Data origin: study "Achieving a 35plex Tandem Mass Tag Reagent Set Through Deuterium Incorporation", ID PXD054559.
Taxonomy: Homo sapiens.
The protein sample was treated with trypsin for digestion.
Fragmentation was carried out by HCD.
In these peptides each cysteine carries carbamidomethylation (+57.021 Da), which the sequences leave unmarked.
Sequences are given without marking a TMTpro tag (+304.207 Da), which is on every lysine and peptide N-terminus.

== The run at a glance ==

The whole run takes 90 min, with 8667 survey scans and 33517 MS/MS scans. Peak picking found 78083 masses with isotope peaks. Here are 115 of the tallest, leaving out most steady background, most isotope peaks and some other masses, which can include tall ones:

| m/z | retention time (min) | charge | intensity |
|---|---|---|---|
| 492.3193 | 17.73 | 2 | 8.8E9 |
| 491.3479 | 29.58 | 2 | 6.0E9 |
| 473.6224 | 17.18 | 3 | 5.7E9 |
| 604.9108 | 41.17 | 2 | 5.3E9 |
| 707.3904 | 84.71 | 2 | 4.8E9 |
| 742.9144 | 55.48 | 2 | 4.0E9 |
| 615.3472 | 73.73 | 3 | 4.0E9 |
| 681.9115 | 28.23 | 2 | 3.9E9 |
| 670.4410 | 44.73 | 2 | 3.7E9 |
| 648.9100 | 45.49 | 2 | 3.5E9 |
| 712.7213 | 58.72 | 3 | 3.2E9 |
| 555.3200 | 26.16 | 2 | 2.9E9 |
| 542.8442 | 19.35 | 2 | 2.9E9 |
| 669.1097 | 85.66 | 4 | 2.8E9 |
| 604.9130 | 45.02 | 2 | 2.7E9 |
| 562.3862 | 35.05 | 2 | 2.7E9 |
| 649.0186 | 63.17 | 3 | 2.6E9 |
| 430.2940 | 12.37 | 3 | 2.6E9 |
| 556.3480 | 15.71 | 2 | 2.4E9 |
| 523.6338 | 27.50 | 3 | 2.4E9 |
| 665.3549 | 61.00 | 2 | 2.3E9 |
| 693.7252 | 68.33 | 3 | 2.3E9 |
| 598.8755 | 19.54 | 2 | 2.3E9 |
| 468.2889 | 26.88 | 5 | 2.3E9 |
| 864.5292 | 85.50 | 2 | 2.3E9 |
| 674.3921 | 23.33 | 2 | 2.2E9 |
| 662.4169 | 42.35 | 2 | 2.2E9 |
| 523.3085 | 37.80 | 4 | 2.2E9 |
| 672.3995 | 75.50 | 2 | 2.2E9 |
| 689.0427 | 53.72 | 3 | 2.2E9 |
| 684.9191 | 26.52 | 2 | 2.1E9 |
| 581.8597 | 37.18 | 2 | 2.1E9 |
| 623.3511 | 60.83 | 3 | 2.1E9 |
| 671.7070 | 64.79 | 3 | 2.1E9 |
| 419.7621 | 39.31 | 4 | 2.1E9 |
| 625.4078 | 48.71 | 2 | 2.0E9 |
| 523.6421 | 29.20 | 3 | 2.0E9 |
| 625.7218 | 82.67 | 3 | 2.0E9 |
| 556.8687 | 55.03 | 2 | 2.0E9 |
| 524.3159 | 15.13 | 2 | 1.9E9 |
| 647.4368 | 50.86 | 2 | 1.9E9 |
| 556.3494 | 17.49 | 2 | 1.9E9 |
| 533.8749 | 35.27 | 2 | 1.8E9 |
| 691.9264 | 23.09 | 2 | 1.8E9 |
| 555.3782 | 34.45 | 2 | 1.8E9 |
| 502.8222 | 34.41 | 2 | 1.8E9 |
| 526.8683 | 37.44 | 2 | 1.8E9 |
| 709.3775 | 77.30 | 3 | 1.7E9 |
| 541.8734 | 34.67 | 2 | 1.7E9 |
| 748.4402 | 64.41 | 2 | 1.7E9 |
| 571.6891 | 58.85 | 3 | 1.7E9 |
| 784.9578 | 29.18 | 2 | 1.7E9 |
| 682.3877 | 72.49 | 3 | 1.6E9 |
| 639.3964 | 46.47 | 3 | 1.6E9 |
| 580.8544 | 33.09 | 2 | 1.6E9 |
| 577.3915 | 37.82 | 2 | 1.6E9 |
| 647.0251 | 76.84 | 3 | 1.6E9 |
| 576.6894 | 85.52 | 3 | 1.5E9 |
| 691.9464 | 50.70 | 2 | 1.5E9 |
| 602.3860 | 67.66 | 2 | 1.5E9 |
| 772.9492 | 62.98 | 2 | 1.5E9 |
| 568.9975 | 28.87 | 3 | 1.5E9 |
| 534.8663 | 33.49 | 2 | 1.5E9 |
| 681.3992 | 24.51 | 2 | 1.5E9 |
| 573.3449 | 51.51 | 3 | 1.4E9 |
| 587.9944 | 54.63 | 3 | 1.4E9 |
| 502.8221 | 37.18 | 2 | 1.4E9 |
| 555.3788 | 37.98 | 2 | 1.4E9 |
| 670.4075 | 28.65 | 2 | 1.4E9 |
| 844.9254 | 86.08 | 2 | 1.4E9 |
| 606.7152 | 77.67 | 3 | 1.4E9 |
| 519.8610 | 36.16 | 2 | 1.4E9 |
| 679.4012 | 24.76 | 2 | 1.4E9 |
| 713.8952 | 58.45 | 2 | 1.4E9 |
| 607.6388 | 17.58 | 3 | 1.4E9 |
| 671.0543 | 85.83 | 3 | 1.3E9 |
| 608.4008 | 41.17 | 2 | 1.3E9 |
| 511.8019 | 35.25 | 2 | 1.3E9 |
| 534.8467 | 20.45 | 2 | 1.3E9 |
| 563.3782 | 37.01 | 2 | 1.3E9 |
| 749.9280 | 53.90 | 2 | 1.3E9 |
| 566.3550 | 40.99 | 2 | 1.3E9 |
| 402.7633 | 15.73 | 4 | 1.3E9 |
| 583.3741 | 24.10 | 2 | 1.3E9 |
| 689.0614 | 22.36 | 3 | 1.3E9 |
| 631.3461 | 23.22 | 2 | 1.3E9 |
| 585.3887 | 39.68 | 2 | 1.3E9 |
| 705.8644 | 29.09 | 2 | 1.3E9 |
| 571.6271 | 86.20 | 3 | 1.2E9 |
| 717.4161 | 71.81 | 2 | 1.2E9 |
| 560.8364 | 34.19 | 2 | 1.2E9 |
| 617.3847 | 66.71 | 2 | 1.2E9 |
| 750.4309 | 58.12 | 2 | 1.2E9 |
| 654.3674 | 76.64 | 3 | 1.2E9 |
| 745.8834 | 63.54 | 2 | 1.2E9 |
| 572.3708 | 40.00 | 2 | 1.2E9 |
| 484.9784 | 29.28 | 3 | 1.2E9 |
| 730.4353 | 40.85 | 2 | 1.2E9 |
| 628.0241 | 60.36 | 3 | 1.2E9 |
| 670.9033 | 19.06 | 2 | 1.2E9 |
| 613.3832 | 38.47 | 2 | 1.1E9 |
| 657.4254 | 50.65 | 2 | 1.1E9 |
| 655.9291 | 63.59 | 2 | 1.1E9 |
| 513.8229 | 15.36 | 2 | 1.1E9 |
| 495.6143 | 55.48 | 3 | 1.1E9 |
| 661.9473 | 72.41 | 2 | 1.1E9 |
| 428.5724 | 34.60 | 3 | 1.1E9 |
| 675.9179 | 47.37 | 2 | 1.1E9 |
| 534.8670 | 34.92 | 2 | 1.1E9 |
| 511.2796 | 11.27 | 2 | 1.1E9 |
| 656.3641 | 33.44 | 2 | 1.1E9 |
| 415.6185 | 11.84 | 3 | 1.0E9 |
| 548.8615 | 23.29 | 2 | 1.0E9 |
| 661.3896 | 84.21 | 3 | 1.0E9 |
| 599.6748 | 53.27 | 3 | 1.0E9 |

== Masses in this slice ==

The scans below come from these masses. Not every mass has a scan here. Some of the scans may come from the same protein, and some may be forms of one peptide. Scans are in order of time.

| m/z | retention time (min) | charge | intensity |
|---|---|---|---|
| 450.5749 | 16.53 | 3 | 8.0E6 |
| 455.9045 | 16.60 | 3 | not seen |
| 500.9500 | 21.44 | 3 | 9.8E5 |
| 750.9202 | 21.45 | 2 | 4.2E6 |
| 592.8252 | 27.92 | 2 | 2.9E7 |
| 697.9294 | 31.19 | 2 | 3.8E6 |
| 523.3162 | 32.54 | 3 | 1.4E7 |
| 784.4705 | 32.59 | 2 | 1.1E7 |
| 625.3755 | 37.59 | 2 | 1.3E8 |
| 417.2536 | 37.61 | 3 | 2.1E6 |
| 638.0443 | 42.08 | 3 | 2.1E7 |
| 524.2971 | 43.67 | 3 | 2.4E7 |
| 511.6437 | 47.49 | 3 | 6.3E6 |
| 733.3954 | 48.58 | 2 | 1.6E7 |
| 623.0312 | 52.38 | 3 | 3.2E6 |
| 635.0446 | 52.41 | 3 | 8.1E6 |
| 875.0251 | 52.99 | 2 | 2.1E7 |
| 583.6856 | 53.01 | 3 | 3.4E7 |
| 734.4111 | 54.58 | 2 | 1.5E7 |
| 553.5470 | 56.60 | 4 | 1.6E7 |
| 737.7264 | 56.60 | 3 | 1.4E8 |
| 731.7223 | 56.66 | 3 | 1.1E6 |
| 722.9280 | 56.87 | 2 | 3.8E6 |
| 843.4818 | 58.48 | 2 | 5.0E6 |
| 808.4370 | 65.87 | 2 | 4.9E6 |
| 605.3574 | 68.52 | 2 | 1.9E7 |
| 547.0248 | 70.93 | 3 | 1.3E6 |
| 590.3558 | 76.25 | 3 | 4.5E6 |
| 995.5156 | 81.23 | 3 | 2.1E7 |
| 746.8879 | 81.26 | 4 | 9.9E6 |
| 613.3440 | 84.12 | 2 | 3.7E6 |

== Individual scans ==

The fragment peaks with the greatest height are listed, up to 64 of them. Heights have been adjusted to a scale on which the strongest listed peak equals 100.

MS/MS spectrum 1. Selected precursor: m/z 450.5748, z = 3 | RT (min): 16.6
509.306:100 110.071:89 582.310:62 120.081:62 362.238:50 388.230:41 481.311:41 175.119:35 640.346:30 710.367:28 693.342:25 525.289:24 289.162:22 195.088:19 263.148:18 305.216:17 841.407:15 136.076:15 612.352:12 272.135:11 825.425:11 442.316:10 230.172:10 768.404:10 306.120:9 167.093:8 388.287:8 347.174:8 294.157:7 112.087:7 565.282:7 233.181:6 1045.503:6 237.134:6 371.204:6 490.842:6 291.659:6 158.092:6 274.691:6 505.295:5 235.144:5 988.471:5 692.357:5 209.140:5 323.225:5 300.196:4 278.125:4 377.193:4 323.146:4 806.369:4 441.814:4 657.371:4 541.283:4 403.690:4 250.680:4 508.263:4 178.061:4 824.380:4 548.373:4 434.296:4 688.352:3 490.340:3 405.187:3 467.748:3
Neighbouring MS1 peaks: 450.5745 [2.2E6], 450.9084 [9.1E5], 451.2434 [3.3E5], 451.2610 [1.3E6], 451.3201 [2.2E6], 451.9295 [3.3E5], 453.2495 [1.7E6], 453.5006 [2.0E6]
Suggested sequence: GFMQGHVNR
Assignment confidence: 99%
Source protein: ATP-dependent DNA/RNA helicase DHX36 (DHX36, Q9H2U1)
Assignments: 175.119 -> y1+, 289.162 -> y2+, 388.230 -> y3+, 525.289 -> y4+, 263.148 -> y4++, 582.310 -> y5+, 291.659 -> y5++, 710.367 -> y6+, 841.407 -> y7+, 988.471 -> y8+, 362.238 -> b1+, 509.306 -> b2+, 640.346 -> b3+, 768.404 -> b4+, 825.425 -> b5+, 158.092 -> y1-NH3+, 272.135 -> y2-NH3+, 371.204 -> y3-NH3+, 508.263 -> y4-NH3+, 565.282 -> y5-NH3+, 693.342 -> y6-NH3+, 347.174 -> y6-NH3++, 824.380 -> y7-NH3+, 481.311 -> a2+, 612.352 -> a3+, 167.093 -> internal GH-CO, 195.088 -> internal GH, 209.140 -> internal HV-CO, 237.134 -> internal HV, 294.157 -> internal GHV, 323.146 -> internal QGH, 110.071 -> immonium H, 112.087 -> immonium R-NH3, 120.081 -> immonium F, 305.216 -> cleaved tag

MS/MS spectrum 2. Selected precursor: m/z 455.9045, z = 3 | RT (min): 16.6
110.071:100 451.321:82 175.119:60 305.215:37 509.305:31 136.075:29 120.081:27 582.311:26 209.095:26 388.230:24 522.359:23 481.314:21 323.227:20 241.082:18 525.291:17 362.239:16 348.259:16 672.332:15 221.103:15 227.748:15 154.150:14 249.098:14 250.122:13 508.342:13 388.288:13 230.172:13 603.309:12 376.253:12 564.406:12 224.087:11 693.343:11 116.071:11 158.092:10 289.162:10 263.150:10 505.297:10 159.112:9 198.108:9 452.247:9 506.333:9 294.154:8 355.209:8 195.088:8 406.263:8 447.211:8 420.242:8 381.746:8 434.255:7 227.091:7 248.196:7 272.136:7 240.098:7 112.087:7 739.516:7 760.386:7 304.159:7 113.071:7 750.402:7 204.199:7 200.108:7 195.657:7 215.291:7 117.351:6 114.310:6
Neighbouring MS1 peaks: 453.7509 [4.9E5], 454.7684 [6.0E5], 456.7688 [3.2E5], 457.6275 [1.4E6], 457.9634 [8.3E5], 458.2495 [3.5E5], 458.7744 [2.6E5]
Relative to scan 1, the neutral mass is about 15.99 Da heavier. The peaks in common include that scan's b1+, b2+, y1+, y2+, y3+, y4+, y4++ and y5+.
Suggested sequence: GFM[+15.9949]QGHVNR
Assignment confidence: 99%
Source protein: ATP-dependent DNA/RNA helicase DHX36 (DHX36, Q9H2U1)
Assignments: 175.119 -> y1+, 289.162 -> y2+, 388.230 -> y3+, 525.291 -> y4+, 263.150 -> y4++, 582.311 -> y5+, 362.239 -> b1+, 509.305 -> b2+, 158.092 -> y1-NH3+, 272.136 -> y2-NH3+, 693.343 -> y6-NH3+, 481.314 -> a2+, 294.154 -> internal GHV, 110.071 -> immonium H, 112.087 -> immonium R-NH3, 120.081 -> immonium F, 305.215 -> cleaved tag

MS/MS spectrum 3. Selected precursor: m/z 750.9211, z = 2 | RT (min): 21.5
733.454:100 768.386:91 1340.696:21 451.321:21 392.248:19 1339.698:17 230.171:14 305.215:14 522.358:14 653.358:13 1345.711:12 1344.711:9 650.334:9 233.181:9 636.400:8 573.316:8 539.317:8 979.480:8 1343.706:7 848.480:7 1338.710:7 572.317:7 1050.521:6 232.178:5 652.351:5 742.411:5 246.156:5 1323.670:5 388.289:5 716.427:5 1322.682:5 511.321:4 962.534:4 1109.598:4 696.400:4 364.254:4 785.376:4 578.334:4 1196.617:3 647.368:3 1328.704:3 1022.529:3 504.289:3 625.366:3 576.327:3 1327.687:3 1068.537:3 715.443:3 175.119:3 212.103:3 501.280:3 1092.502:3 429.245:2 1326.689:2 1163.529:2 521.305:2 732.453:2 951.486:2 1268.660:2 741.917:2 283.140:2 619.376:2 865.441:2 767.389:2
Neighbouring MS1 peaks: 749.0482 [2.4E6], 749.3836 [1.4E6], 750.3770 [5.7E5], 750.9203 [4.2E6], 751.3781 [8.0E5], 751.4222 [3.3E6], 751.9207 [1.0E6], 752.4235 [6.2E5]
Suggested sequence: SFNDPNAK
Assignment confidence: 99%
Source protein: Zinc finger RNA-binding protein (ZFR, Q96KR1)
Assignments: 451.321 -> y1+, 522.358 -> y2+, 636.400 -> y3+, 733.454 -> y4+, 848.480 -> y5+, 962.534 -> y6+, 1109.598 -> y7+, 392.248 -> b1+, 539.317 -> b2+, 653.358 -> b3+, 768.386 -> b4+, 865.441 -> b5+, 979.480 -> b6+, 1050.521 -> b7+, 619.376 -> y3-NH3+, 715.443 -> y4-H2O+, 716.427 -> y4-NH3+, 521.305 -> b2-H2O+, 364.254 -> a1+, 511.321 -> a2+, 625.366 -> a3+, 951.486 -> a6+, 1022.529 -> a7+, 741.917 -> precursor-H2O++, 742.411 -> precursor-NH3++, 212.103 -> internal PN, 283.140 -> internal PNA, 305.215 -> cleaved tag

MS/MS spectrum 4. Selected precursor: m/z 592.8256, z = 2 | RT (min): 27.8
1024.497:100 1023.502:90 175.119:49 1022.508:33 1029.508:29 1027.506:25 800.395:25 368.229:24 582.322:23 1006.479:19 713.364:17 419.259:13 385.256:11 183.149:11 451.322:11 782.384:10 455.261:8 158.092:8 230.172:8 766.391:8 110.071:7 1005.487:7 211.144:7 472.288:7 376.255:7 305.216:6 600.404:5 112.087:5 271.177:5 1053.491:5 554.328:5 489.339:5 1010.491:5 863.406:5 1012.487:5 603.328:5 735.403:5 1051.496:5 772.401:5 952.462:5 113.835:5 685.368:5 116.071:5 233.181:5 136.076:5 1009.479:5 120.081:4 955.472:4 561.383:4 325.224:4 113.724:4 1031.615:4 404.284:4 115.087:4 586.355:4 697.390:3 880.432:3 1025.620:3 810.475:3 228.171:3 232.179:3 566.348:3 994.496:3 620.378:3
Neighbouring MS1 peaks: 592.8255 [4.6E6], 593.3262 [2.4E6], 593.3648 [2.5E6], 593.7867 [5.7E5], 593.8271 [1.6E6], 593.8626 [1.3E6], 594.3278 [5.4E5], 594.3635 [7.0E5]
Suggested sequence: NYMSPLR
Assignment confidence: 99%
Source protein: Guanine nucleotide exchange factor VAV2 (VAV2, P52735)
Assignments: 175.119 -> y1+, 385.256 -> y3+, 472.288 -> y4+, 603.328 -> y5+, 766.391 -> y6+, 419.259 -> b1+, 582.322 -> b2+, 713.364 -> b3+, 800.395 -> b4+, 158.092 -> y1-NH3+, 271.177 -> y2-NH3+, 368.229 -> y3-NH3+, 455.261 -> y4-NH3+, 782.384 -> b4-H2O+, 554.328 -> a2+, 685.368 -> a3+, 772.401 -> a4+, 112.087 -> immonium R-NH3, 136.076 -> immonium Y, 305.216 -> cleaved tag

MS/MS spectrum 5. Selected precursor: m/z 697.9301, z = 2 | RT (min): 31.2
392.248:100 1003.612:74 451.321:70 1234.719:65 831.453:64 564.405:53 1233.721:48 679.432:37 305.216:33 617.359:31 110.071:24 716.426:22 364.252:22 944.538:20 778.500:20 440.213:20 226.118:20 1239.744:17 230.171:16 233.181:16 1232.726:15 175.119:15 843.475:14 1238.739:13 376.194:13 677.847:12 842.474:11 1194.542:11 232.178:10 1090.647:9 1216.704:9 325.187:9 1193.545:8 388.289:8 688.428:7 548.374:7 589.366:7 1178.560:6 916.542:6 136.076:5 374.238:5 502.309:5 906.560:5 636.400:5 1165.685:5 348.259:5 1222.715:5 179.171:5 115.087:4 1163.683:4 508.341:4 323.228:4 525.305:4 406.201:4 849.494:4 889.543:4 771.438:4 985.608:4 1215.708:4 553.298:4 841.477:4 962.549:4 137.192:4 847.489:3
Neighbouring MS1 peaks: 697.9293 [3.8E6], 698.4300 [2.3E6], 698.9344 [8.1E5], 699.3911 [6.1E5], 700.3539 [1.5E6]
Suggested sequence: SPQVDIK
Assignment confidence: 99%
Source protein: Protein AHNAK2 (AHNAK2, Q8IVF2)
Assignments: 451.321 -> y1+, 564.405 -> y2+, 679.432 -> y3+, 778.500 -> y4+, 906.560 -> y5+, 1003.612 -> y6+, 502.309 -> y6++, 392.248 -> b1+, 617.359 -> b3+, 716.426 -> b4+, 831.453 -> b5+, 944.538 -> b6+, 985.608 -> y6-H2O+, 364.252 -> a1+, 589.366 -> a3+, 688.428 -> a4+, 916.542 -> a6+, 226.118 -> internal PQ, 325.187 -> internal PQV, 440.213 -> internal PQVD, 553.298 -> internal PQVDI, 305.216 -> cleaved tag

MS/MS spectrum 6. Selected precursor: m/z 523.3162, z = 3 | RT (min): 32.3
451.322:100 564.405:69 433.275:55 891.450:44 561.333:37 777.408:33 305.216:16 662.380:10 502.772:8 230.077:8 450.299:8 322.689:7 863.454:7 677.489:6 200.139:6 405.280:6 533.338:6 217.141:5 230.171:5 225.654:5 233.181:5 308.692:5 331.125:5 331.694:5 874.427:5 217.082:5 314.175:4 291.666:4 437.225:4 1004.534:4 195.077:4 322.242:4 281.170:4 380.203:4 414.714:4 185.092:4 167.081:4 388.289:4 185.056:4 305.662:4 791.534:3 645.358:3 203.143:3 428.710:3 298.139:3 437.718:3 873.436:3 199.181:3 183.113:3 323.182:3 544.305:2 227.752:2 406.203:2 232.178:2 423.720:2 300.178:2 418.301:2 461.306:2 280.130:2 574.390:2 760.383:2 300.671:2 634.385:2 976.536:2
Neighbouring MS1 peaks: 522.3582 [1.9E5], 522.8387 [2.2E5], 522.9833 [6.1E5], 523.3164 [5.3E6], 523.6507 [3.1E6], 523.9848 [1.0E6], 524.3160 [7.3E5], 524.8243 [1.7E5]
Suggested sequence: QQTDNLLK
Assignment confidence: 99%
Source protein: Guanine nucleotide exchange factor VAV2 (VAV2, P52735)
Assignments: 451.322 -> y1+, 564.405 -> y2+, 677.489 -> y3+, 791.534 -> y4+, 433.275 -> b1+, 561.333 -> b2+, 662.380 -> b3+, 777.408 -> b4+, 891.450 -> b5+, 1004.534 -> b6+, 544.305 -> b2-NH3+, 645.358 -> b3-NH3+, 760.383 -> b4-NH3+, 873.436 -> b5-H2O+, 874.427 -> b5-NH3+, 405.280 -> a1+, 533.338 -> a2+, 634.385 -> a3+, 863.454 -> a5+, 976.536 -> a6+, 217.082 -> internal TD, 230.077 -> internal DN, 331.125 -> internal TDN, 305.216 -> cleaved tag

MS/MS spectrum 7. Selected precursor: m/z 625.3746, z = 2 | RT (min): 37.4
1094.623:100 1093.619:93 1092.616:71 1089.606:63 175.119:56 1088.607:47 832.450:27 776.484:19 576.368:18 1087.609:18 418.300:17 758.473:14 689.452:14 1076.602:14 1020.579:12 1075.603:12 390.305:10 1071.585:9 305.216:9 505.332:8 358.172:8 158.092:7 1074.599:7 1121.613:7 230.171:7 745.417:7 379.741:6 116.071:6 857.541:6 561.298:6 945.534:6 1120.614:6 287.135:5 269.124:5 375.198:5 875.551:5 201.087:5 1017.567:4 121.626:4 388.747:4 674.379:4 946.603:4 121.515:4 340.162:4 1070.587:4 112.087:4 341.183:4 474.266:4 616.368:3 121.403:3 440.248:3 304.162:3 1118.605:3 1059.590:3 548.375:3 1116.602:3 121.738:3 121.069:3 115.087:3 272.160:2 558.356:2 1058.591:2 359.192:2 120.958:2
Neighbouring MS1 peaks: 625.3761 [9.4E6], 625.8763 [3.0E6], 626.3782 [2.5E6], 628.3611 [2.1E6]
Suggested sequence: ISAISVAER
Assignment confidence: 99%
Source protein: ATP-dependent DNA/RNA helicase DHX36 (DHX36, Q9H2U1) (or a close relative)
Assignments: 175.119 -> y1+, 304.162 -> y2+, 375.198 -> y3+, 474.266 -> y4+, 561.298 -> y5+, 674.379 -> y6+, 745.417 -> y7+, 832.450 -> y8+, 418.300 -> b1+, 505.332 -> b2+, 576.368 -> b3+, 689.452 -> b4+, 776.484 -> b5+, 875.551 -> b6+, 158.092 -> y1-NH3+, 287.135 -> y2-NH3+, 358.172 -> y3-NH3+, 558.356 -> b3-H2O+, 758.473 -> b5-H2O+, 857.541 -> b6-H2O+, 390.305 -> a1+, 548.375 -> a3+, 616.368 -> precursor-H2O++, 272.160 -> internal SAI, 359.192 -> internal SAIS, 112.087 -> immonium R-NH3, 305.216 -> cleaved tag

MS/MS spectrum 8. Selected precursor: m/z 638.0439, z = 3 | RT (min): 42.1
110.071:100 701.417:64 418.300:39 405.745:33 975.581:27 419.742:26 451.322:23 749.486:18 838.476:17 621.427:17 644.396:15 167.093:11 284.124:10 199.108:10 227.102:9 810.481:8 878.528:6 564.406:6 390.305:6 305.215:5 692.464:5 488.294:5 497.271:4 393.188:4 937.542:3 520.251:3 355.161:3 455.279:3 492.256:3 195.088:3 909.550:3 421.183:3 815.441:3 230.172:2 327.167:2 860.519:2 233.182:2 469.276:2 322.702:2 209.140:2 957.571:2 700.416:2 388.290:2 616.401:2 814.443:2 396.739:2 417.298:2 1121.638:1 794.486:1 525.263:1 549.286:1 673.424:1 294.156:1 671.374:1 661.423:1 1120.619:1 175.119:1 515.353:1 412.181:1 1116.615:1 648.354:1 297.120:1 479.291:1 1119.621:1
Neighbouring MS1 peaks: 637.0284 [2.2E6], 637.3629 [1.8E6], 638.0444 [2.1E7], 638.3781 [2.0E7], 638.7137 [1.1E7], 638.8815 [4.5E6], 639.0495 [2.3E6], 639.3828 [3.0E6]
Suggested sequence: LPEGHVPEGAGLK
Assignment confidence: 99%
Source protein: Protein AHNAK2 (AHNAK2, Q8IVF2)
Assignments: 451.322 -> y1+, 564.406 -> y2+, 621.427 -> y3+, 692.464 -> y4+, 749.486 -> y5+, 878.528 -> y6+, 975.581 -> y7+, 488.294 -> y7++, 418.300 -> b1+, 515.353 -> b2+, 644.396 -> b3+, 701.417 -> b4+, 838.476 -> b5+, 419.742 -> b5++, 937.542 -> b6+, 469.276 -> b6++, 860.519 -> y6-H2O+, 957.571 -> y7-H2O+, 479.291 -> y7-H2O++, 390.305 -> a1+, 616.401 -> a3+, 673.424 -> a4+, 810.481 -> a5+, 909.550 -> a6+, 167.093 -> internal GH-CO, 195.088 -> internal GH, 199.108 -> internal PE-CO, 227.102 -> internal PE, 284.124 -> internal PEG, 294.156 -> internal GHV, 355.161 -> internal PEGA, 412.181 -> internal PEGAG, 421.183 -> internal PEGH, 520.251 -> internal PEGHV, 110.071 -> immonium H, 305.215 -> cleaved tag

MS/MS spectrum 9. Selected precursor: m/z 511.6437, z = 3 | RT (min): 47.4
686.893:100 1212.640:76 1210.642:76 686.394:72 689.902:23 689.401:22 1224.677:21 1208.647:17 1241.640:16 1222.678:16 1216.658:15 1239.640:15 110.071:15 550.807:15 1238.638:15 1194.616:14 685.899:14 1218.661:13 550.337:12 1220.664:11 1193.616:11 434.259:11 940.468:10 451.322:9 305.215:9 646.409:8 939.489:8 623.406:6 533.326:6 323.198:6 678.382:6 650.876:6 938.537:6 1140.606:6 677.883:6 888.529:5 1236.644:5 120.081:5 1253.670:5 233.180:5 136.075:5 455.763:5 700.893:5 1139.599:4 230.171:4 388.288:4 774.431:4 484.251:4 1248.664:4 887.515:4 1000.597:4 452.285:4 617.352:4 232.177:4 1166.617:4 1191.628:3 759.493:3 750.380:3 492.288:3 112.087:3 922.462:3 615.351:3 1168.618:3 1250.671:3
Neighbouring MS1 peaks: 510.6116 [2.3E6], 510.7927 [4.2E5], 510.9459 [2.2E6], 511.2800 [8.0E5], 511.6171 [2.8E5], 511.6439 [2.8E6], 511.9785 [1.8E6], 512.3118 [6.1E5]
Suggested sequence: EVIPHMAK
Assignment confidence: 30%
Source protein: UDP-glucose:glycoprotein glucosyltransferase 2 (UGGT2, Q9NYU1), if the peptide is right
Assignments: 451.322 -> y1+, 887.515 -> y5+, 1000.597 -> y6+, 550.337 -> y7++, 434.259 -> b1+, 533.326 -> b2+, 646.409 -> b3+, 492.288 -> y6-NH3++, 110.071 -> immonium H, 305.215 -> cleaved tag

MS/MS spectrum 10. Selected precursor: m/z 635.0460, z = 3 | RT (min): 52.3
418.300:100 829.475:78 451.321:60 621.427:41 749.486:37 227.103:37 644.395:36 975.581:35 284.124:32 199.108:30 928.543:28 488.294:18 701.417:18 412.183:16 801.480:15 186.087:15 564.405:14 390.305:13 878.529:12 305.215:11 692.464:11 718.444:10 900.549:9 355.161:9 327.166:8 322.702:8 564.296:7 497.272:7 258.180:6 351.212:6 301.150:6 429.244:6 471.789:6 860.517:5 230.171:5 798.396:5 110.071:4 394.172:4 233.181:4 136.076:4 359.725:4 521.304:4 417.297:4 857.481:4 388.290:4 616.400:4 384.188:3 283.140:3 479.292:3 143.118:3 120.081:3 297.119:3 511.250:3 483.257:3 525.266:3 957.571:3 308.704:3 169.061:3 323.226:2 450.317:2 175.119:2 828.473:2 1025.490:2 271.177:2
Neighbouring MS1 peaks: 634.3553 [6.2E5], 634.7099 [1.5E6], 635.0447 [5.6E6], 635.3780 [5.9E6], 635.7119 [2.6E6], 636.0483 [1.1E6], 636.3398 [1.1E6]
Suggested sequence: LPEGQVPEGAGLK
Assignment confidence: 99%
Source protein: Protein AHNAK2 (AHNAK2, Q8IVF2)
Assignments: 451.321 -> y1+, 564.405 -> y2+, 621.427 -> y3+, 692.464 -> y4+, 749.486 -> y5+, 878.529 -> y6+, 975.581 -> y7+, 488.294 -> y7++, 418.300 -> b1+, 644.395 -> b3+, 701.417 -> b4+, 829.475 -> b5+, 928.543 -> b6+, 860.517 -> y6-H2O+, 957.571 -> y7-H2O+, 479.292 -> y7-H2O++, 390.305 -> a1+, 616.400 -> a3+, 801.480 -> a5+, 900.549 -> a6+, 186.087 -> internal GQ, 199.108 -> internal PE-CO, 227.103 -> internal PE, 284.124 -> internal PEG, 355.161 -> internal PEGA, 412.183 -> internal PEGQ, 511.250 -> internal PEGQV, 525.266 -> internal PEGAGL, 305.215 -> cleaved tag

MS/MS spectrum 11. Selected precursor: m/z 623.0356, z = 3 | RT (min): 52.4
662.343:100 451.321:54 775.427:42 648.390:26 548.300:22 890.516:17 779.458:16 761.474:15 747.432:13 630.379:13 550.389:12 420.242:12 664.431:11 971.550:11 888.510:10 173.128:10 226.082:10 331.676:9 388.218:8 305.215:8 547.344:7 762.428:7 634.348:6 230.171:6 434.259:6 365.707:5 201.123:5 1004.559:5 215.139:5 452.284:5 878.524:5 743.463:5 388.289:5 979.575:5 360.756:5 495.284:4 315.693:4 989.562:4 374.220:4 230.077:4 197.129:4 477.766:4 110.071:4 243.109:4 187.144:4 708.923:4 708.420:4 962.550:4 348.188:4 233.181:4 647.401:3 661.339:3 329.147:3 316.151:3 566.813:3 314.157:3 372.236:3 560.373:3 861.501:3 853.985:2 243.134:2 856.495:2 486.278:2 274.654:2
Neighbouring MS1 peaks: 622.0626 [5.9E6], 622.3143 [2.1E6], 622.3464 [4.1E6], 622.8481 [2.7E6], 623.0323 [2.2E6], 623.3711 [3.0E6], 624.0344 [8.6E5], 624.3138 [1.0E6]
Suggested sequence: DQNILTVDNVK
Assignment confidence: 90%
Source protein: UDP-glucose:glycoprotein glucosyltransferase 2 (UGGT2, Q9NYU1)
Assignments: 451.321 -> y1+, 550.389 -> y2+, 664.431 -> y3+, 779.458 -> y4+, 878.524 -> y5+, 979.575 -> y6+, 420.242 -> b1+, 548.300 -> b2+, 662.343 -> b3+, 775.427 -> b4+, 888.510 -> b5+, 989.562 -> b6+, 647.401 -> y3-NH3+, 762.428 -> y4-NH3+, 861.501 -> y5-NH3+, 962.550 -> y6-NH3+, 971.550 -> b6-H2O+, 634.348 -> a3+, 747.432 -> a4+, 173.128 -> internal TV-CO, 187.144 -> internal LT-CO, 197.129 -> internal LT-H2O, 201.123 -> internal TV, 215.139 -> internal LT, 230.077 -> internal DN, 243.109 -> internal QN, 316.151 -> internal TVD, 329.147 -> internal VDN, 305.215 -> cleaved tag

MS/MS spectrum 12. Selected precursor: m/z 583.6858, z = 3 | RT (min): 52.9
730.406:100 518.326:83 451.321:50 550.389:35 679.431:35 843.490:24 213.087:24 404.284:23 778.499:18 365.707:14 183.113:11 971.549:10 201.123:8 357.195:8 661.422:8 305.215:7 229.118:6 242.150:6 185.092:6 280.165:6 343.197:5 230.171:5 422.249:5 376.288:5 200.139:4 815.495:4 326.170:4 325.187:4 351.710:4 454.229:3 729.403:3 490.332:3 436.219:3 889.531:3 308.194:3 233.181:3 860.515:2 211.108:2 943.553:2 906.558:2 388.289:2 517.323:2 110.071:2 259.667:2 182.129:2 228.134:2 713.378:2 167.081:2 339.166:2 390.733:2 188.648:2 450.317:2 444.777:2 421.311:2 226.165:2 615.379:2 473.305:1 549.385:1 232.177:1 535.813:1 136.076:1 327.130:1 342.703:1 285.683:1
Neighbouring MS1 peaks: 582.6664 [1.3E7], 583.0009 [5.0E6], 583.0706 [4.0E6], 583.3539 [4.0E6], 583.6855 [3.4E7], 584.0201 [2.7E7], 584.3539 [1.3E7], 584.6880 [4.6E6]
Suggested sequence: VNPDLQVEVK
Assignment confidence: 99%
Source protein: Zinc finger RNA-binding protein (ZFR, Q96KR1)
Assignments: 451.321 -> y1+, 226.165 -> y1++, 550.389 -> y2+, 679.431 -> y3+, 778.499 -> y4+, 906.558 -> y5+, 404.284 -> b1+, 518.326 -> b2+, 615.379 -> b3+, 730.406 -> b4+, 843.490 -> b5+, 971.549 -> b6+, 661.422 -> y3-H2O+, 889.531 -> y5-NH3+, 444.777 -> y5-H2O++, 713.378 -> b4-NH3+, 376.288 -> a1+, 490.332 -> a2+, 815.495 -> a5+, 943.553 -> a6+, 185.092 -> internal PD-CO, 200.139 -> internal QV-CO, 201.123 -> internal DL-CO, 213.087 -> internal PD, 228.134 -> internal QV, 229.118 -> internal DL, 242.150 -> internal LQ, 326.170 -> internal PDL, 327.130 -> internal NPD, 454.229 -> internal PDLQ, 305.215 -> cleaved tag

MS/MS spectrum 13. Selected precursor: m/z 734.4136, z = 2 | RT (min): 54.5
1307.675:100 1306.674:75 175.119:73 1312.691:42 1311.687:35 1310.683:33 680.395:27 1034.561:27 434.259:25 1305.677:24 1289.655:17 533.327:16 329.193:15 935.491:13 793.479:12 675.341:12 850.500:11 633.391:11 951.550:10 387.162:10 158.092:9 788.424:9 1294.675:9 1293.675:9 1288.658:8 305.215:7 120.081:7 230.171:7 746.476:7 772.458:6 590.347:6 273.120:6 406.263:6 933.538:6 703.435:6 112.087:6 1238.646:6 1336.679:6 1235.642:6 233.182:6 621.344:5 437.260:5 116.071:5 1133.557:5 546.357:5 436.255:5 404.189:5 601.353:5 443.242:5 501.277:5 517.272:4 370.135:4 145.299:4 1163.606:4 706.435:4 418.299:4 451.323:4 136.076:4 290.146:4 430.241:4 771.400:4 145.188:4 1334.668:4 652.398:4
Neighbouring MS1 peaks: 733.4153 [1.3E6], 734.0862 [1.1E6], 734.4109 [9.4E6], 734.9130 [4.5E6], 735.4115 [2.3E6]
Suggested sequence: EVFLGTLNDR
Assignment confidence: 99%
Source protein: UDP-glucose:glycoprotein glucosyltransferase 2 (UGGT2, Q9NYU1)
Assignments: 175.119 -> y1+, 290.146 -> y2+, 404.189 -> y3+, 517.272 -> y4+, 675.341 -> y6+, 788.424 -> y7+, 935.491 -> y8+, 1034.561 -> y9+, 434.259 -> b1+, 533.327 -> b2+, 680.395 -> b3+, 793.479 -> b4+, 850.500 -> b5+, 951.550 -> b6+, 158.092 -> y1-NH3+, 273.120 -> y2-NH3+, 387.162 -> y3-NH3+, 771.400 -> y7-NH3+, 933.538 -> b6-H2O+, 406.263 -> a1+, 652.398 -> a3+, 112.087 -> immonium R-NH3, 120.081 -> immonium F, 305.215 -> cleaved tag

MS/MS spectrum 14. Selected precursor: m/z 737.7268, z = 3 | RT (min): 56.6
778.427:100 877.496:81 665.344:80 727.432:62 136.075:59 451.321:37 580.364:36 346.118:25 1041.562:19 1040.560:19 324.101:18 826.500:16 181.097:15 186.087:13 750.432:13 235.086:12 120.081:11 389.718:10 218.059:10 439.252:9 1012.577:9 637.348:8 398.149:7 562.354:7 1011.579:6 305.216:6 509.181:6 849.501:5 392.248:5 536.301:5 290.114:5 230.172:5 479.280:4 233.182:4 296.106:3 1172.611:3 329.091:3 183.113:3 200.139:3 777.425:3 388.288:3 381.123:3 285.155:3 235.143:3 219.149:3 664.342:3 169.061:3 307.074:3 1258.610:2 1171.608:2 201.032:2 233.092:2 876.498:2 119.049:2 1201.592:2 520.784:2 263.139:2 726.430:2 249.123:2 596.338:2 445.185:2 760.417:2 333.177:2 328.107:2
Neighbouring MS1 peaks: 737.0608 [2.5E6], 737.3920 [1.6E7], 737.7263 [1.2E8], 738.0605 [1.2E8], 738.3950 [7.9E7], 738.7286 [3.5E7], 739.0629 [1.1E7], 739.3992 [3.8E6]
Suggested sequence: SSGEIVYCGQVFEK
Assignment confidence: 99%
Source protein: Large ribosomal subunit protein eL20 (RPL18A, Q02543)
Assignments: 451.321 -> y1+, 580.364 -> y2+, 727.432 -> y3+, 826.500 -> y4+, 1011.579 -> y6+, 1171.608 -> y7+, 392.248 -> b1+, 479.280 -> b2+, 536.301 -> b3+, 665.344 -> b4+, 778.427 -> b5+, 877.496 -> b6+, 1040.560 -> b7+, 562.354 -> y2-H2O+, 760.417 -> b5-H2O+, 637.348 -> a4+, 750.432 -> a5+, 849.501 -> a6+, 186.087 -> internal GQ, 218.059 -> internal CG, 235.143 -> internal VY-CO, 263.139 -> internal VY, 285.155 -> internal GQV, 296.106 -> internal YC-CO, 324.101 -> internal YC, 346.118 -> internal CGQ, 381.123 -> internal YCG, 445.185 -> internal CGQV, 509.181 -> internal YCGQ, 120.081 -> immonium F, 136.075 -> immonium Y, 305.216 -> cleaved tag, 1041.562 -> b7+ 13C, 1172.611 -> y7+ 13C

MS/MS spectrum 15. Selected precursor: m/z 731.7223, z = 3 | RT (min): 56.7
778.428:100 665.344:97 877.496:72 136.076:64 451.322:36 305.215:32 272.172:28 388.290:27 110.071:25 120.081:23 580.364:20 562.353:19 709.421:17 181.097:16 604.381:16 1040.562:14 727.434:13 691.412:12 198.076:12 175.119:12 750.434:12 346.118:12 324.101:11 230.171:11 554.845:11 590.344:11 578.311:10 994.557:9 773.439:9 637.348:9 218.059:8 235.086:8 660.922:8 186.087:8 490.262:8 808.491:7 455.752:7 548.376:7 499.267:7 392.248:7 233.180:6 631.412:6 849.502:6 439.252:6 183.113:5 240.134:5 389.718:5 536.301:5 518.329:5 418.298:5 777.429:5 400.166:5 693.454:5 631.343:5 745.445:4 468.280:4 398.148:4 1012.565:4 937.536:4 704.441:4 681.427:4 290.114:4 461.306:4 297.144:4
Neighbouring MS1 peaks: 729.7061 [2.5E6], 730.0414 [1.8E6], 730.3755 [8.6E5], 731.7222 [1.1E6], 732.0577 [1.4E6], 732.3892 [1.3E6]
Suggested sequence: not identified

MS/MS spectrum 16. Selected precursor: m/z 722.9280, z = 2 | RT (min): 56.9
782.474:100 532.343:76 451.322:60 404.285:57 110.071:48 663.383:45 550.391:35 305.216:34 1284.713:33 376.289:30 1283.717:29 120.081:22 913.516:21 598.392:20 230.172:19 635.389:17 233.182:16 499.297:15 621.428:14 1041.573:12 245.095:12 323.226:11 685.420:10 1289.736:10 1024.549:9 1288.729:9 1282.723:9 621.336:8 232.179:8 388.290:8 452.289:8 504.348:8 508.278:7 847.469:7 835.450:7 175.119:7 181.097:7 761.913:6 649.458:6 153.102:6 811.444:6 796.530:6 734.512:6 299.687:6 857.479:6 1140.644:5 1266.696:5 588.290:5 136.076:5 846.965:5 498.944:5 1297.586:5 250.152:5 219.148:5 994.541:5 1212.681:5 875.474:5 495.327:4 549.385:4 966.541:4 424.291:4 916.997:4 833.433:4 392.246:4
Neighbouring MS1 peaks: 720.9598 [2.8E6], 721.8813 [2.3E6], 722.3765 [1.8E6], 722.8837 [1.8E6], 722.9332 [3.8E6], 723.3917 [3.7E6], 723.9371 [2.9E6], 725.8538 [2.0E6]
Suggested sequence: VQMPSFK
Assignment confidence: 99%
Source protein: Protein AHNAK2 (AHNAK2, Q8IVF2)
Assignments: 451.322 -> y1+, 598.392 -> y2+, 685.420 -> y3+, 782.474 -> y4+, 913.516 -> y5+, 1041.573 -> y6+, 404.285 -> b1+, 532.343 -> b2+, 663.383 -> b3+, 847.469 -> b5+, 994.541 -> b6+, 1024.549 -> y6-NH3+, 376.289 -> a1+, 504.348 -> a2+, 635.389 -> a3+, 966.541 -> a6+, 120.081 -> immonium F, 305.216 -> cleaved tag

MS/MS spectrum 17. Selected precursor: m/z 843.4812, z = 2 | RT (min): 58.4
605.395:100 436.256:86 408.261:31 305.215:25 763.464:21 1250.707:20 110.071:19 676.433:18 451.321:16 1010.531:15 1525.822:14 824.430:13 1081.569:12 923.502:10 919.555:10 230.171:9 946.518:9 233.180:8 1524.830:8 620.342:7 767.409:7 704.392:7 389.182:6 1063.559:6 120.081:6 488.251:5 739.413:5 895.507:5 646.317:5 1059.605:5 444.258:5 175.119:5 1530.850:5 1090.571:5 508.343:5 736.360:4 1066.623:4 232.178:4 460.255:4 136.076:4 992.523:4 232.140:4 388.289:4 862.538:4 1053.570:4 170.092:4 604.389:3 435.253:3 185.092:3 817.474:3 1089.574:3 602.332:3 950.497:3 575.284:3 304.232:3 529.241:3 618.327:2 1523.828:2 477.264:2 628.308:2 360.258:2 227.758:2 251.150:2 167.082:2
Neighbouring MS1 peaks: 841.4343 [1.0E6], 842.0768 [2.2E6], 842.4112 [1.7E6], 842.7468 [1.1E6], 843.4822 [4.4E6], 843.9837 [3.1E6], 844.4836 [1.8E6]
Suggested sequence: MPSFGVSAPGK
Assignment confidence: 99%
Source protein: Protein AHNAK2 (AHNAK2, Q8IVF2)
Assignments: 451.321 -> y1+, 508.343 -> y2+, 605.395 -> y3+, 676.433 -> y4+, 763.464 -> y5+, 862.538 -> y6+, 919.555 -> y7+, 1066.623 -> y8+, 1250.707 -> y10+, 436.256 -> b1+, 620.342 -> b3+, 767.409 -> b4+, 824.430 -> b5+, 923.502 -> b6+, 1010.531 -> b7+, 1081.569 -> b8+, 602.332 -> b3-H2O+, 992.523 -> b7-H2O+, 1063.559 -> b8-H2O+, 408.261 -> a1+, 739.413 -> a4+, 895.507 -> a6+, 1053.570 -> a8+, 167.082 -> internal PS-H2O, 185.092 -> internal PS, 389.182 -> internal PSFG, 488.251 -> internal PSFGV, 575.284 -> internal PSFGVS, 120.081 -> immonium F, 305.215 -> cleaved tag

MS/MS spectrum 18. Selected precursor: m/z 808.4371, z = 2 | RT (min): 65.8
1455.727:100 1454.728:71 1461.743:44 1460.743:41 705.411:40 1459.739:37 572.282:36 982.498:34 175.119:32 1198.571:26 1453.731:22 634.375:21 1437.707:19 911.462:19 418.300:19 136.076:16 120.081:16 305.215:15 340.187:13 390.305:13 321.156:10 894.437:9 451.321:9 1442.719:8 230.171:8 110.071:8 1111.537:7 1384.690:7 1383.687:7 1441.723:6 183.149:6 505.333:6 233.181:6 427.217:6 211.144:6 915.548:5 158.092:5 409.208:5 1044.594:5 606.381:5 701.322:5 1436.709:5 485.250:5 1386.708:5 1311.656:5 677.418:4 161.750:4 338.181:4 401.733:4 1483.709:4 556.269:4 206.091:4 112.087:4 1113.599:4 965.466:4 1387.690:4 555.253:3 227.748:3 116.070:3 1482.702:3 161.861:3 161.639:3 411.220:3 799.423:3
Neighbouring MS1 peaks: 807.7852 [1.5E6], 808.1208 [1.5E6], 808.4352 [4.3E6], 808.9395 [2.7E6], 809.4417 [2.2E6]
Suggested sequence: LSEAPLESFYR
Assignment confidence: 99%
Source protein: UDP-glucose:glycoprotein glucosyltransferase 2 (UGGT2, Q9NYU1)
Assignments: 175.119 -> y1+, 338.181 -> y2+, 485.250 -> y3+, 572.282 -> y4+, 701.322 -> y5+, 911.462 -> y7+, 982.498 -> y8+, 1111.537 -> y9+, 556.269 -> y9++, 1198.571 -> y10+, 418.300 -> b1+, 505.333 -> b2+, 634.375 -> b3+, 705.411 -> b4+, 915.548 -> b6+, 1044.594 -> b7+, 158.092 -> y1-NH3+, 321.156 -> y2-NH3+, 555.253 -> y4-NH3+, 894.437 -> y7-NH3+, 965.466 -> y8-NH3+, 1113.599 -> b8-H2O+, 390.305 -> a1+, 606.381 -> a3+, 677.418 -> a4+, 799.423 -> precursor-H2O++, 183.149 -> internal PL-CO, 211.144 -> internal PL, 340.187 -> internal PLE, 411.220 -> internal EAPL, 427.217 -> internal PLES, 112.087 -> immonium R-NH3, 120.081 -> immonium F, 136.076 -> immonium Y, 305.215 -> cleaved tag

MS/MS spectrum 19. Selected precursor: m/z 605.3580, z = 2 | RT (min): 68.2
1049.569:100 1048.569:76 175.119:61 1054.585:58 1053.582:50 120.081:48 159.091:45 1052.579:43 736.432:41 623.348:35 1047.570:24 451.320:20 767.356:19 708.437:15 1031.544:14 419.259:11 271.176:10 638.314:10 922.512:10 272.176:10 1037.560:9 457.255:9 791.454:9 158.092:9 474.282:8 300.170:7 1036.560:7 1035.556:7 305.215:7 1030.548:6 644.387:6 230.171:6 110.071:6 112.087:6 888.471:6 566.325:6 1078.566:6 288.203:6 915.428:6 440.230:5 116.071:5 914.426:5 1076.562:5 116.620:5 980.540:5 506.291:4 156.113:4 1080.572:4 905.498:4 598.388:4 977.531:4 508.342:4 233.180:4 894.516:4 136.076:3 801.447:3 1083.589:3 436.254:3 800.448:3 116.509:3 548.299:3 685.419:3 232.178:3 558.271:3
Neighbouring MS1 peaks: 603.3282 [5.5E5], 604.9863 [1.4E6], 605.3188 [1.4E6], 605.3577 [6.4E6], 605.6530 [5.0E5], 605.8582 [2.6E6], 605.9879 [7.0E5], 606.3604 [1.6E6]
Suggested sequence: NFGIWLR
Assignment confidence: 99%
Source protein: Large ribosomal subunit protein eL20 (RPL18A, Q02543)
Assignments: 175.119 -> y1+, 288.203 -> y2+, 474.282 -> y3+, 644.387 -> y5+, 791.454 -> y6+, 419.259 -> b1+, 566.325 -> b2+, 623.348 -> b3+, 736.432 -> b4+, 922.512 -> b5+, 158.092 -> y1-NH3+, 271.176 -> y2-NH3+, 457.255 -> y3-NH3+, 708.437 -> a4+, 894.516 -> a5+, 112.087 -> immonium R-NH3, 120.081 -> immonium F, 159.091 -> immonium W, 305.215 -> cleaved tag

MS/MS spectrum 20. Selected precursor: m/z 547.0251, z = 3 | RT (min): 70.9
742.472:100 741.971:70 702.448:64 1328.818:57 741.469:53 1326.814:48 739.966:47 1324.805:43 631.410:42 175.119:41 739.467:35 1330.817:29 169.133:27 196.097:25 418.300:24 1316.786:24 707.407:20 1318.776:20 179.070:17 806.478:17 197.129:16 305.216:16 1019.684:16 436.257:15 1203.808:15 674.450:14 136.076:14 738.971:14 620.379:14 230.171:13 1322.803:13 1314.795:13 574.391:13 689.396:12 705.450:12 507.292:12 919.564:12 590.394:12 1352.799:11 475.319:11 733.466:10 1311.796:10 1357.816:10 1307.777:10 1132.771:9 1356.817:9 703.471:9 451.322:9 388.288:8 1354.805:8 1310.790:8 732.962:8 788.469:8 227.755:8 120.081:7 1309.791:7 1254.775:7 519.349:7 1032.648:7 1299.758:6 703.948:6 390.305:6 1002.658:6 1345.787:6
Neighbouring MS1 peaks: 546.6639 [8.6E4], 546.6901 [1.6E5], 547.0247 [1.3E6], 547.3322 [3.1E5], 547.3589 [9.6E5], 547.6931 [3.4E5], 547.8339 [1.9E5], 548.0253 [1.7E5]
Suggested sequence: MALSVLLKR
Assignment confidence: 99%
Source protein: Protein MON2 homolog (MON2, Q7Z3U7)
Assignments: 175.119 -> y1+, 1019.684 -> y6+, 1132.771 -> y7+, 1203.808 -> y8+, 436.257 -> b1+, 507.292 -> b2+, 620.379 -> b3+, 707.407 -> b4+, 806.478 -> b5+, 919.564 -> b6+, 1032.648 -> b7+, 590.394 -> y2-NH3+, 703.471 -> y3-NH3+, 1002.658 -> y6-NH3+, 689.396 -> b4-H2O+, 788.469 -> b5-H2O+, 305.216 -> cleaved tag

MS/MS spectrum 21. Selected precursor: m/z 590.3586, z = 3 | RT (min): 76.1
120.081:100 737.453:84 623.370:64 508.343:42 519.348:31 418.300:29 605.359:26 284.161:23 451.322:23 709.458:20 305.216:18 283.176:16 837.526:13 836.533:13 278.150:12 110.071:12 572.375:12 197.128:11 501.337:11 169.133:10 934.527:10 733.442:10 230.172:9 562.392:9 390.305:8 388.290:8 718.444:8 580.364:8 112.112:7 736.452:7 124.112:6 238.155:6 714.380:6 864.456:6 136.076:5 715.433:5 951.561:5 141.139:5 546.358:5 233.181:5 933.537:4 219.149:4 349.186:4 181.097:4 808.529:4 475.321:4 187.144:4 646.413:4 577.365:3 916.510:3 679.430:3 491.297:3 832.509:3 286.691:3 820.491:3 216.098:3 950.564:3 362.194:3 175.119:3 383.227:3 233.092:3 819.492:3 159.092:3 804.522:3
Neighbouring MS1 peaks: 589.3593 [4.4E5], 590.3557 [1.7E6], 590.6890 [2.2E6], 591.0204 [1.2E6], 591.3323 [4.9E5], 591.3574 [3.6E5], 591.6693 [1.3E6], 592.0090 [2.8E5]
Suggested sequence: LTAFVNTLN[-17.0265]GK
Assignment confidence: 40%
Source protein: 26S proteasome non-ATPase regulatory subunit 4 (PSMD4, P55036) (or a close relative), if the peptide is right
Assignments: 451.322 -> y1+, 508.343 -> y2+, 605.359 -> y3+, 718.444 -> y4+, 819.492 -> y5+, 933.537 -> y6+, 418.300 -> b1+, 519.348 -> b2+, 737.453 -> b4+, 950.564 -> b6+, 916.510 -> y6-NH3+, 501.337 -> b2-H2O+, 572.375 -> b3-H2O+, 390.305 -> a1+, 562.392 -> a3+, 709.458 -> a4+, 216.098 -> internal NT, 120.081 -> immonium F, 305.216 -> cleaved tag

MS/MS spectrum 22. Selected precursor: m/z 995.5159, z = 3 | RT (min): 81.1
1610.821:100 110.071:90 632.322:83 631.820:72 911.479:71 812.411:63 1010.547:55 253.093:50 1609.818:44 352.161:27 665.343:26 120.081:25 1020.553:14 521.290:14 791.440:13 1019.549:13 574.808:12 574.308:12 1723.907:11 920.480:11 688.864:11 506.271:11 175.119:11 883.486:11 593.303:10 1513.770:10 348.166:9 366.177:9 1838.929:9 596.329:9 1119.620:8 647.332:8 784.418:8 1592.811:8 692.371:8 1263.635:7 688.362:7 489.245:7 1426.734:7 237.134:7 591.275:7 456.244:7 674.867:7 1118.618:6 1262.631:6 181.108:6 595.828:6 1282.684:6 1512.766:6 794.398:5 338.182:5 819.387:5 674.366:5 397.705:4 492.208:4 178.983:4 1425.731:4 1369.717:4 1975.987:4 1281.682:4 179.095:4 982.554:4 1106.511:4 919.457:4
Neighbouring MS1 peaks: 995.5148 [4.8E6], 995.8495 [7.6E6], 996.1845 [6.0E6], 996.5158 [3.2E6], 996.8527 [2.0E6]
Suggested sequence: TDGSFVVHDIPSGSYVVEVVSPAYR
Assignment confidence: 99%
Source protein: Endoplasmic reticulum membrane protein complex subunit 7 (EMC7, Q9NPA0)
Assignments: 175.119 -> y1+, 338.182 -> y2+, 506.271 -> y4+, 593.303 -> y5+, 692.371 -> y6+, 791.440 -> y7+, 920.480 -> y8+, 1019.549 -> y9+, 1118.618 -> y10+, 1281.682 -> y11+, 1425.731 -> y13+, 1512.766 -> y14+, 1609.818 -> y15+, 521.290 -> b2+, 665.343 -> b4+, 812.411 -> b5+, 911.479 -> b6+, 1010.547 -> b7+, 574.308 -> b8++, 1262.631 -> b9+, 631.820 -> b9++, 688.362 -> b10++, 489.245 -> y4-NH3+, 674.366 -> y6-H2O+, 647.332 -> b4-H2O+, 794.398 -> b5-H2O+, 784.418 -> a5+, 883.486 -> a6+, 982.554 -> a7+, 237.134 -> internal VH, 253.093 -> internal HD, 352.161 -> internal VHD, 366.177 -> internal HDI, 492.208 -> internal PSGSY, 591.275 -> internal PSGSYV, 110.071 -> immonium H, 120.081 -> immonium F, 574.808 -> b8++ 13C, 632.322 -> b9++ 13C, 688.864 -> b10++ 13C, 1020.553 -> y9+ 13C, 1119.620 -> y10+ 13C, 1263.635 -> b9+ 13C, 1426.734 -> y13+ 13C, 1513.770 -> y14+ 13C

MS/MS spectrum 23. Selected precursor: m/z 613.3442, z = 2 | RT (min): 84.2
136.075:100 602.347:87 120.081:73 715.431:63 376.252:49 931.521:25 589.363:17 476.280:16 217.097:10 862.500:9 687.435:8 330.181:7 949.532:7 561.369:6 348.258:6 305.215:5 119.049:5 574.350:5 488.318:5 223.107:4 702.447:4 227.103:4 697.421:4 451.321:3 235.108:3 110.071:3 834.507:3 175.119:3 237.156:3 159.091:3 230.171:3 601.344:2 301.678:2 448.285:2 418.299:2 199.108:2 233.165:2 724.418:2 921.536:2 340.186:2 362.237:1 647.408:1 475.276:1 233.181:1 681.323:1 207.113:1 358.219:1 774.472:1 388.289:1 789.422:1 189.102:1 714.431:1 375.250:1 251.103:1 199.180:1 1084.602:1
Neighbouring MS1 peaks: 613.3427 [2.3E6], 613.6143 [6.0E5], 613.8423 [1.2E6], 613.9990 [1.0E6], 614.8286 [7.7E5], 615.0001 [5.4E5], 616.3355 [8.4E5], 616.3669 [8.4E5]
Suggested sequence: unassigned

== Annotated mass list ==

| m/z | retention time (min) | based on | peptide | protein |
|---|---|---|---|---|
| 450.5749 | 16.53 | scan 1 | GFMQGHVNR | DHX36 |
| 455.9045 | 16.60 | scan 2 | GFM[+15.9949]QGHVNR | DHX36 |
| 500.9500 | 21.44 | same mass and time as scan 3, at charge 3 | SFNDPNAK | ZFR |
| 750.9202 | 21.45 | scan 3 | SFNDPNAK | ZFR |
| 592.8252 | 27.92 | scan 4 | NYMSPLR | VAV2 |
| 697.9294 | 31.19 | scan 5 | SPQVDIK | AHNAK2 |
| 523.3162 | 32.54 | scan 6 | QQTDNLLK | VAV2 |
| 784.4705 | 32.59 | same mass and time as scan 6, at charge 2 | QQTDNLLK | VAV2 |
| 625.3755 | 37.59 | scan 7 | ISAISVAER | DHX36 (or a close relative) |
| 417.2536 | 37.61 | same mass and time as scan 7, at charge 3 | ISAISVAER | DHX36 (or a close relative) |
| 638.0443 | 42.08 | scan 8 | LPEGHVPEGAGLK | AHNAK2 |
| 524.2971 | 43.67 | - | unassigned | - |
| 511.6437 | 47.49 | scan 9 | EVIPHMAK (only a guess) | UGGT2, if the peptide is right |
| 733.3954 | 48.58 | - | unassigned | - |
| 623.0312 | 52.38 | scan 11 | DQNILTVDNVK | UGGT2 |
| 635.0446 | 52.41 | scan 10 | LPEGQVPEGAGLK | AHNAK2 |
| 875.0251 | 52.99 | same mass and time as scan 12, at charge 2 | VNPDLQVEVK | ZFR |
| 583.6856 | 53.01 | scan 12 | VNPDLQVEVK | ZFR |
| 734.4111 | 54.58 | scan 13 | EVFLGTLNDR | UGGT2 |
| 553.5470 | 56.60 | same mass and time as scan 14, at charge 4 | SSGEIVYCGQVFEK | RPL18A |
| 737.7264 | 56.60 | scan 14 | SSGEIVYCGQVFEK | RPL18A |
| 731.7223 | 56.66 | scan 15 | unassigned | - |
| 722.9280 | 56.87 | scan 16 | VQMPSFK | AHNAK2 |
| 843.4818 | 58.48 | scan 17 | MPSFGVSAPGK | AHNAK2 |
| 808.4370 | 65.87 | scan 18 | LSEAPLESFYR | UGGT2 |
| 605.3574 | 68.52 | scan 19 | NFGIWLR | RPL18A |
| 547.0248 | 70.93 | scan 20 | MALSVLLKR | MON2 |
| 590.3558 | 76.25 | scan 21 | LTAFVNTLN[-17.0265]GK (only a guess) | PSMD4 (or a close relative), if the peptide is right |
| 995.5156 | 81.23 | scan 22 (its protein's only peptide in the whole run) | TDGSFVVHDIPSGSYVVEVVSPAYR | EMC7 (rests on one peptide) |
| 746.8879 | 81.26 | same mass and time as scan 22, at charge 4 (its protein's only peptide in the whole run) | TDGSFVVHDIPSGSYVVEVVSPAYR | EMC7 (rests on one peptide) |
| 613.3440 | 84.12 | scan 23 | unassigned | - |

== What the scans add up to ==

- Scans 1, 2 and 7: 2 peptides of ATP-dependent DNA/RNA helicase DHX36 (DHX36, Q9H2U1). These scans cover residues 267-275 and 421-429 of its 1008 residues. 1 of the peptides could also come from a close relative.
- Scans 3 and 12: 2 peptides of Zinc finger RNA-binding protein (ZFR, Q96KR1). These scans cover residues 590-597 and 614-623 of its 1074 residues.
- Scans 4 and 6: 2 peptides of Guanine nucleotide exchange factor VAV2 (VAV2, P52735). These scans cover residues 223-229 and 681-688 of its 878 residues.
- Scans 5, 8, 10, 16 and 17: 5 peptides of Protein AHNAK2 (AHNAK2, Q8IVF2). These scans cover residues 840-850, 1579-1585, 1891-1903, 2056-2068 and 3408-3414 of its 5795 residues.
- Scans 11, 13 and 18: 3 peptides of UDP-glucose:glycoprotein glucosyltransferase 2 (UGGT2, Q9NYU1). These scans cover residues 567-577, 656-665 and 1006-1016 of its 1516 residues. Scan 9 may belong here too.
- Scans 14 and 19: 2 peptides of Large ribosomal subunit protein eL20 (RPL18A, Q02543). These scans cover residues 57-70 and 77-83 of its 176 residues.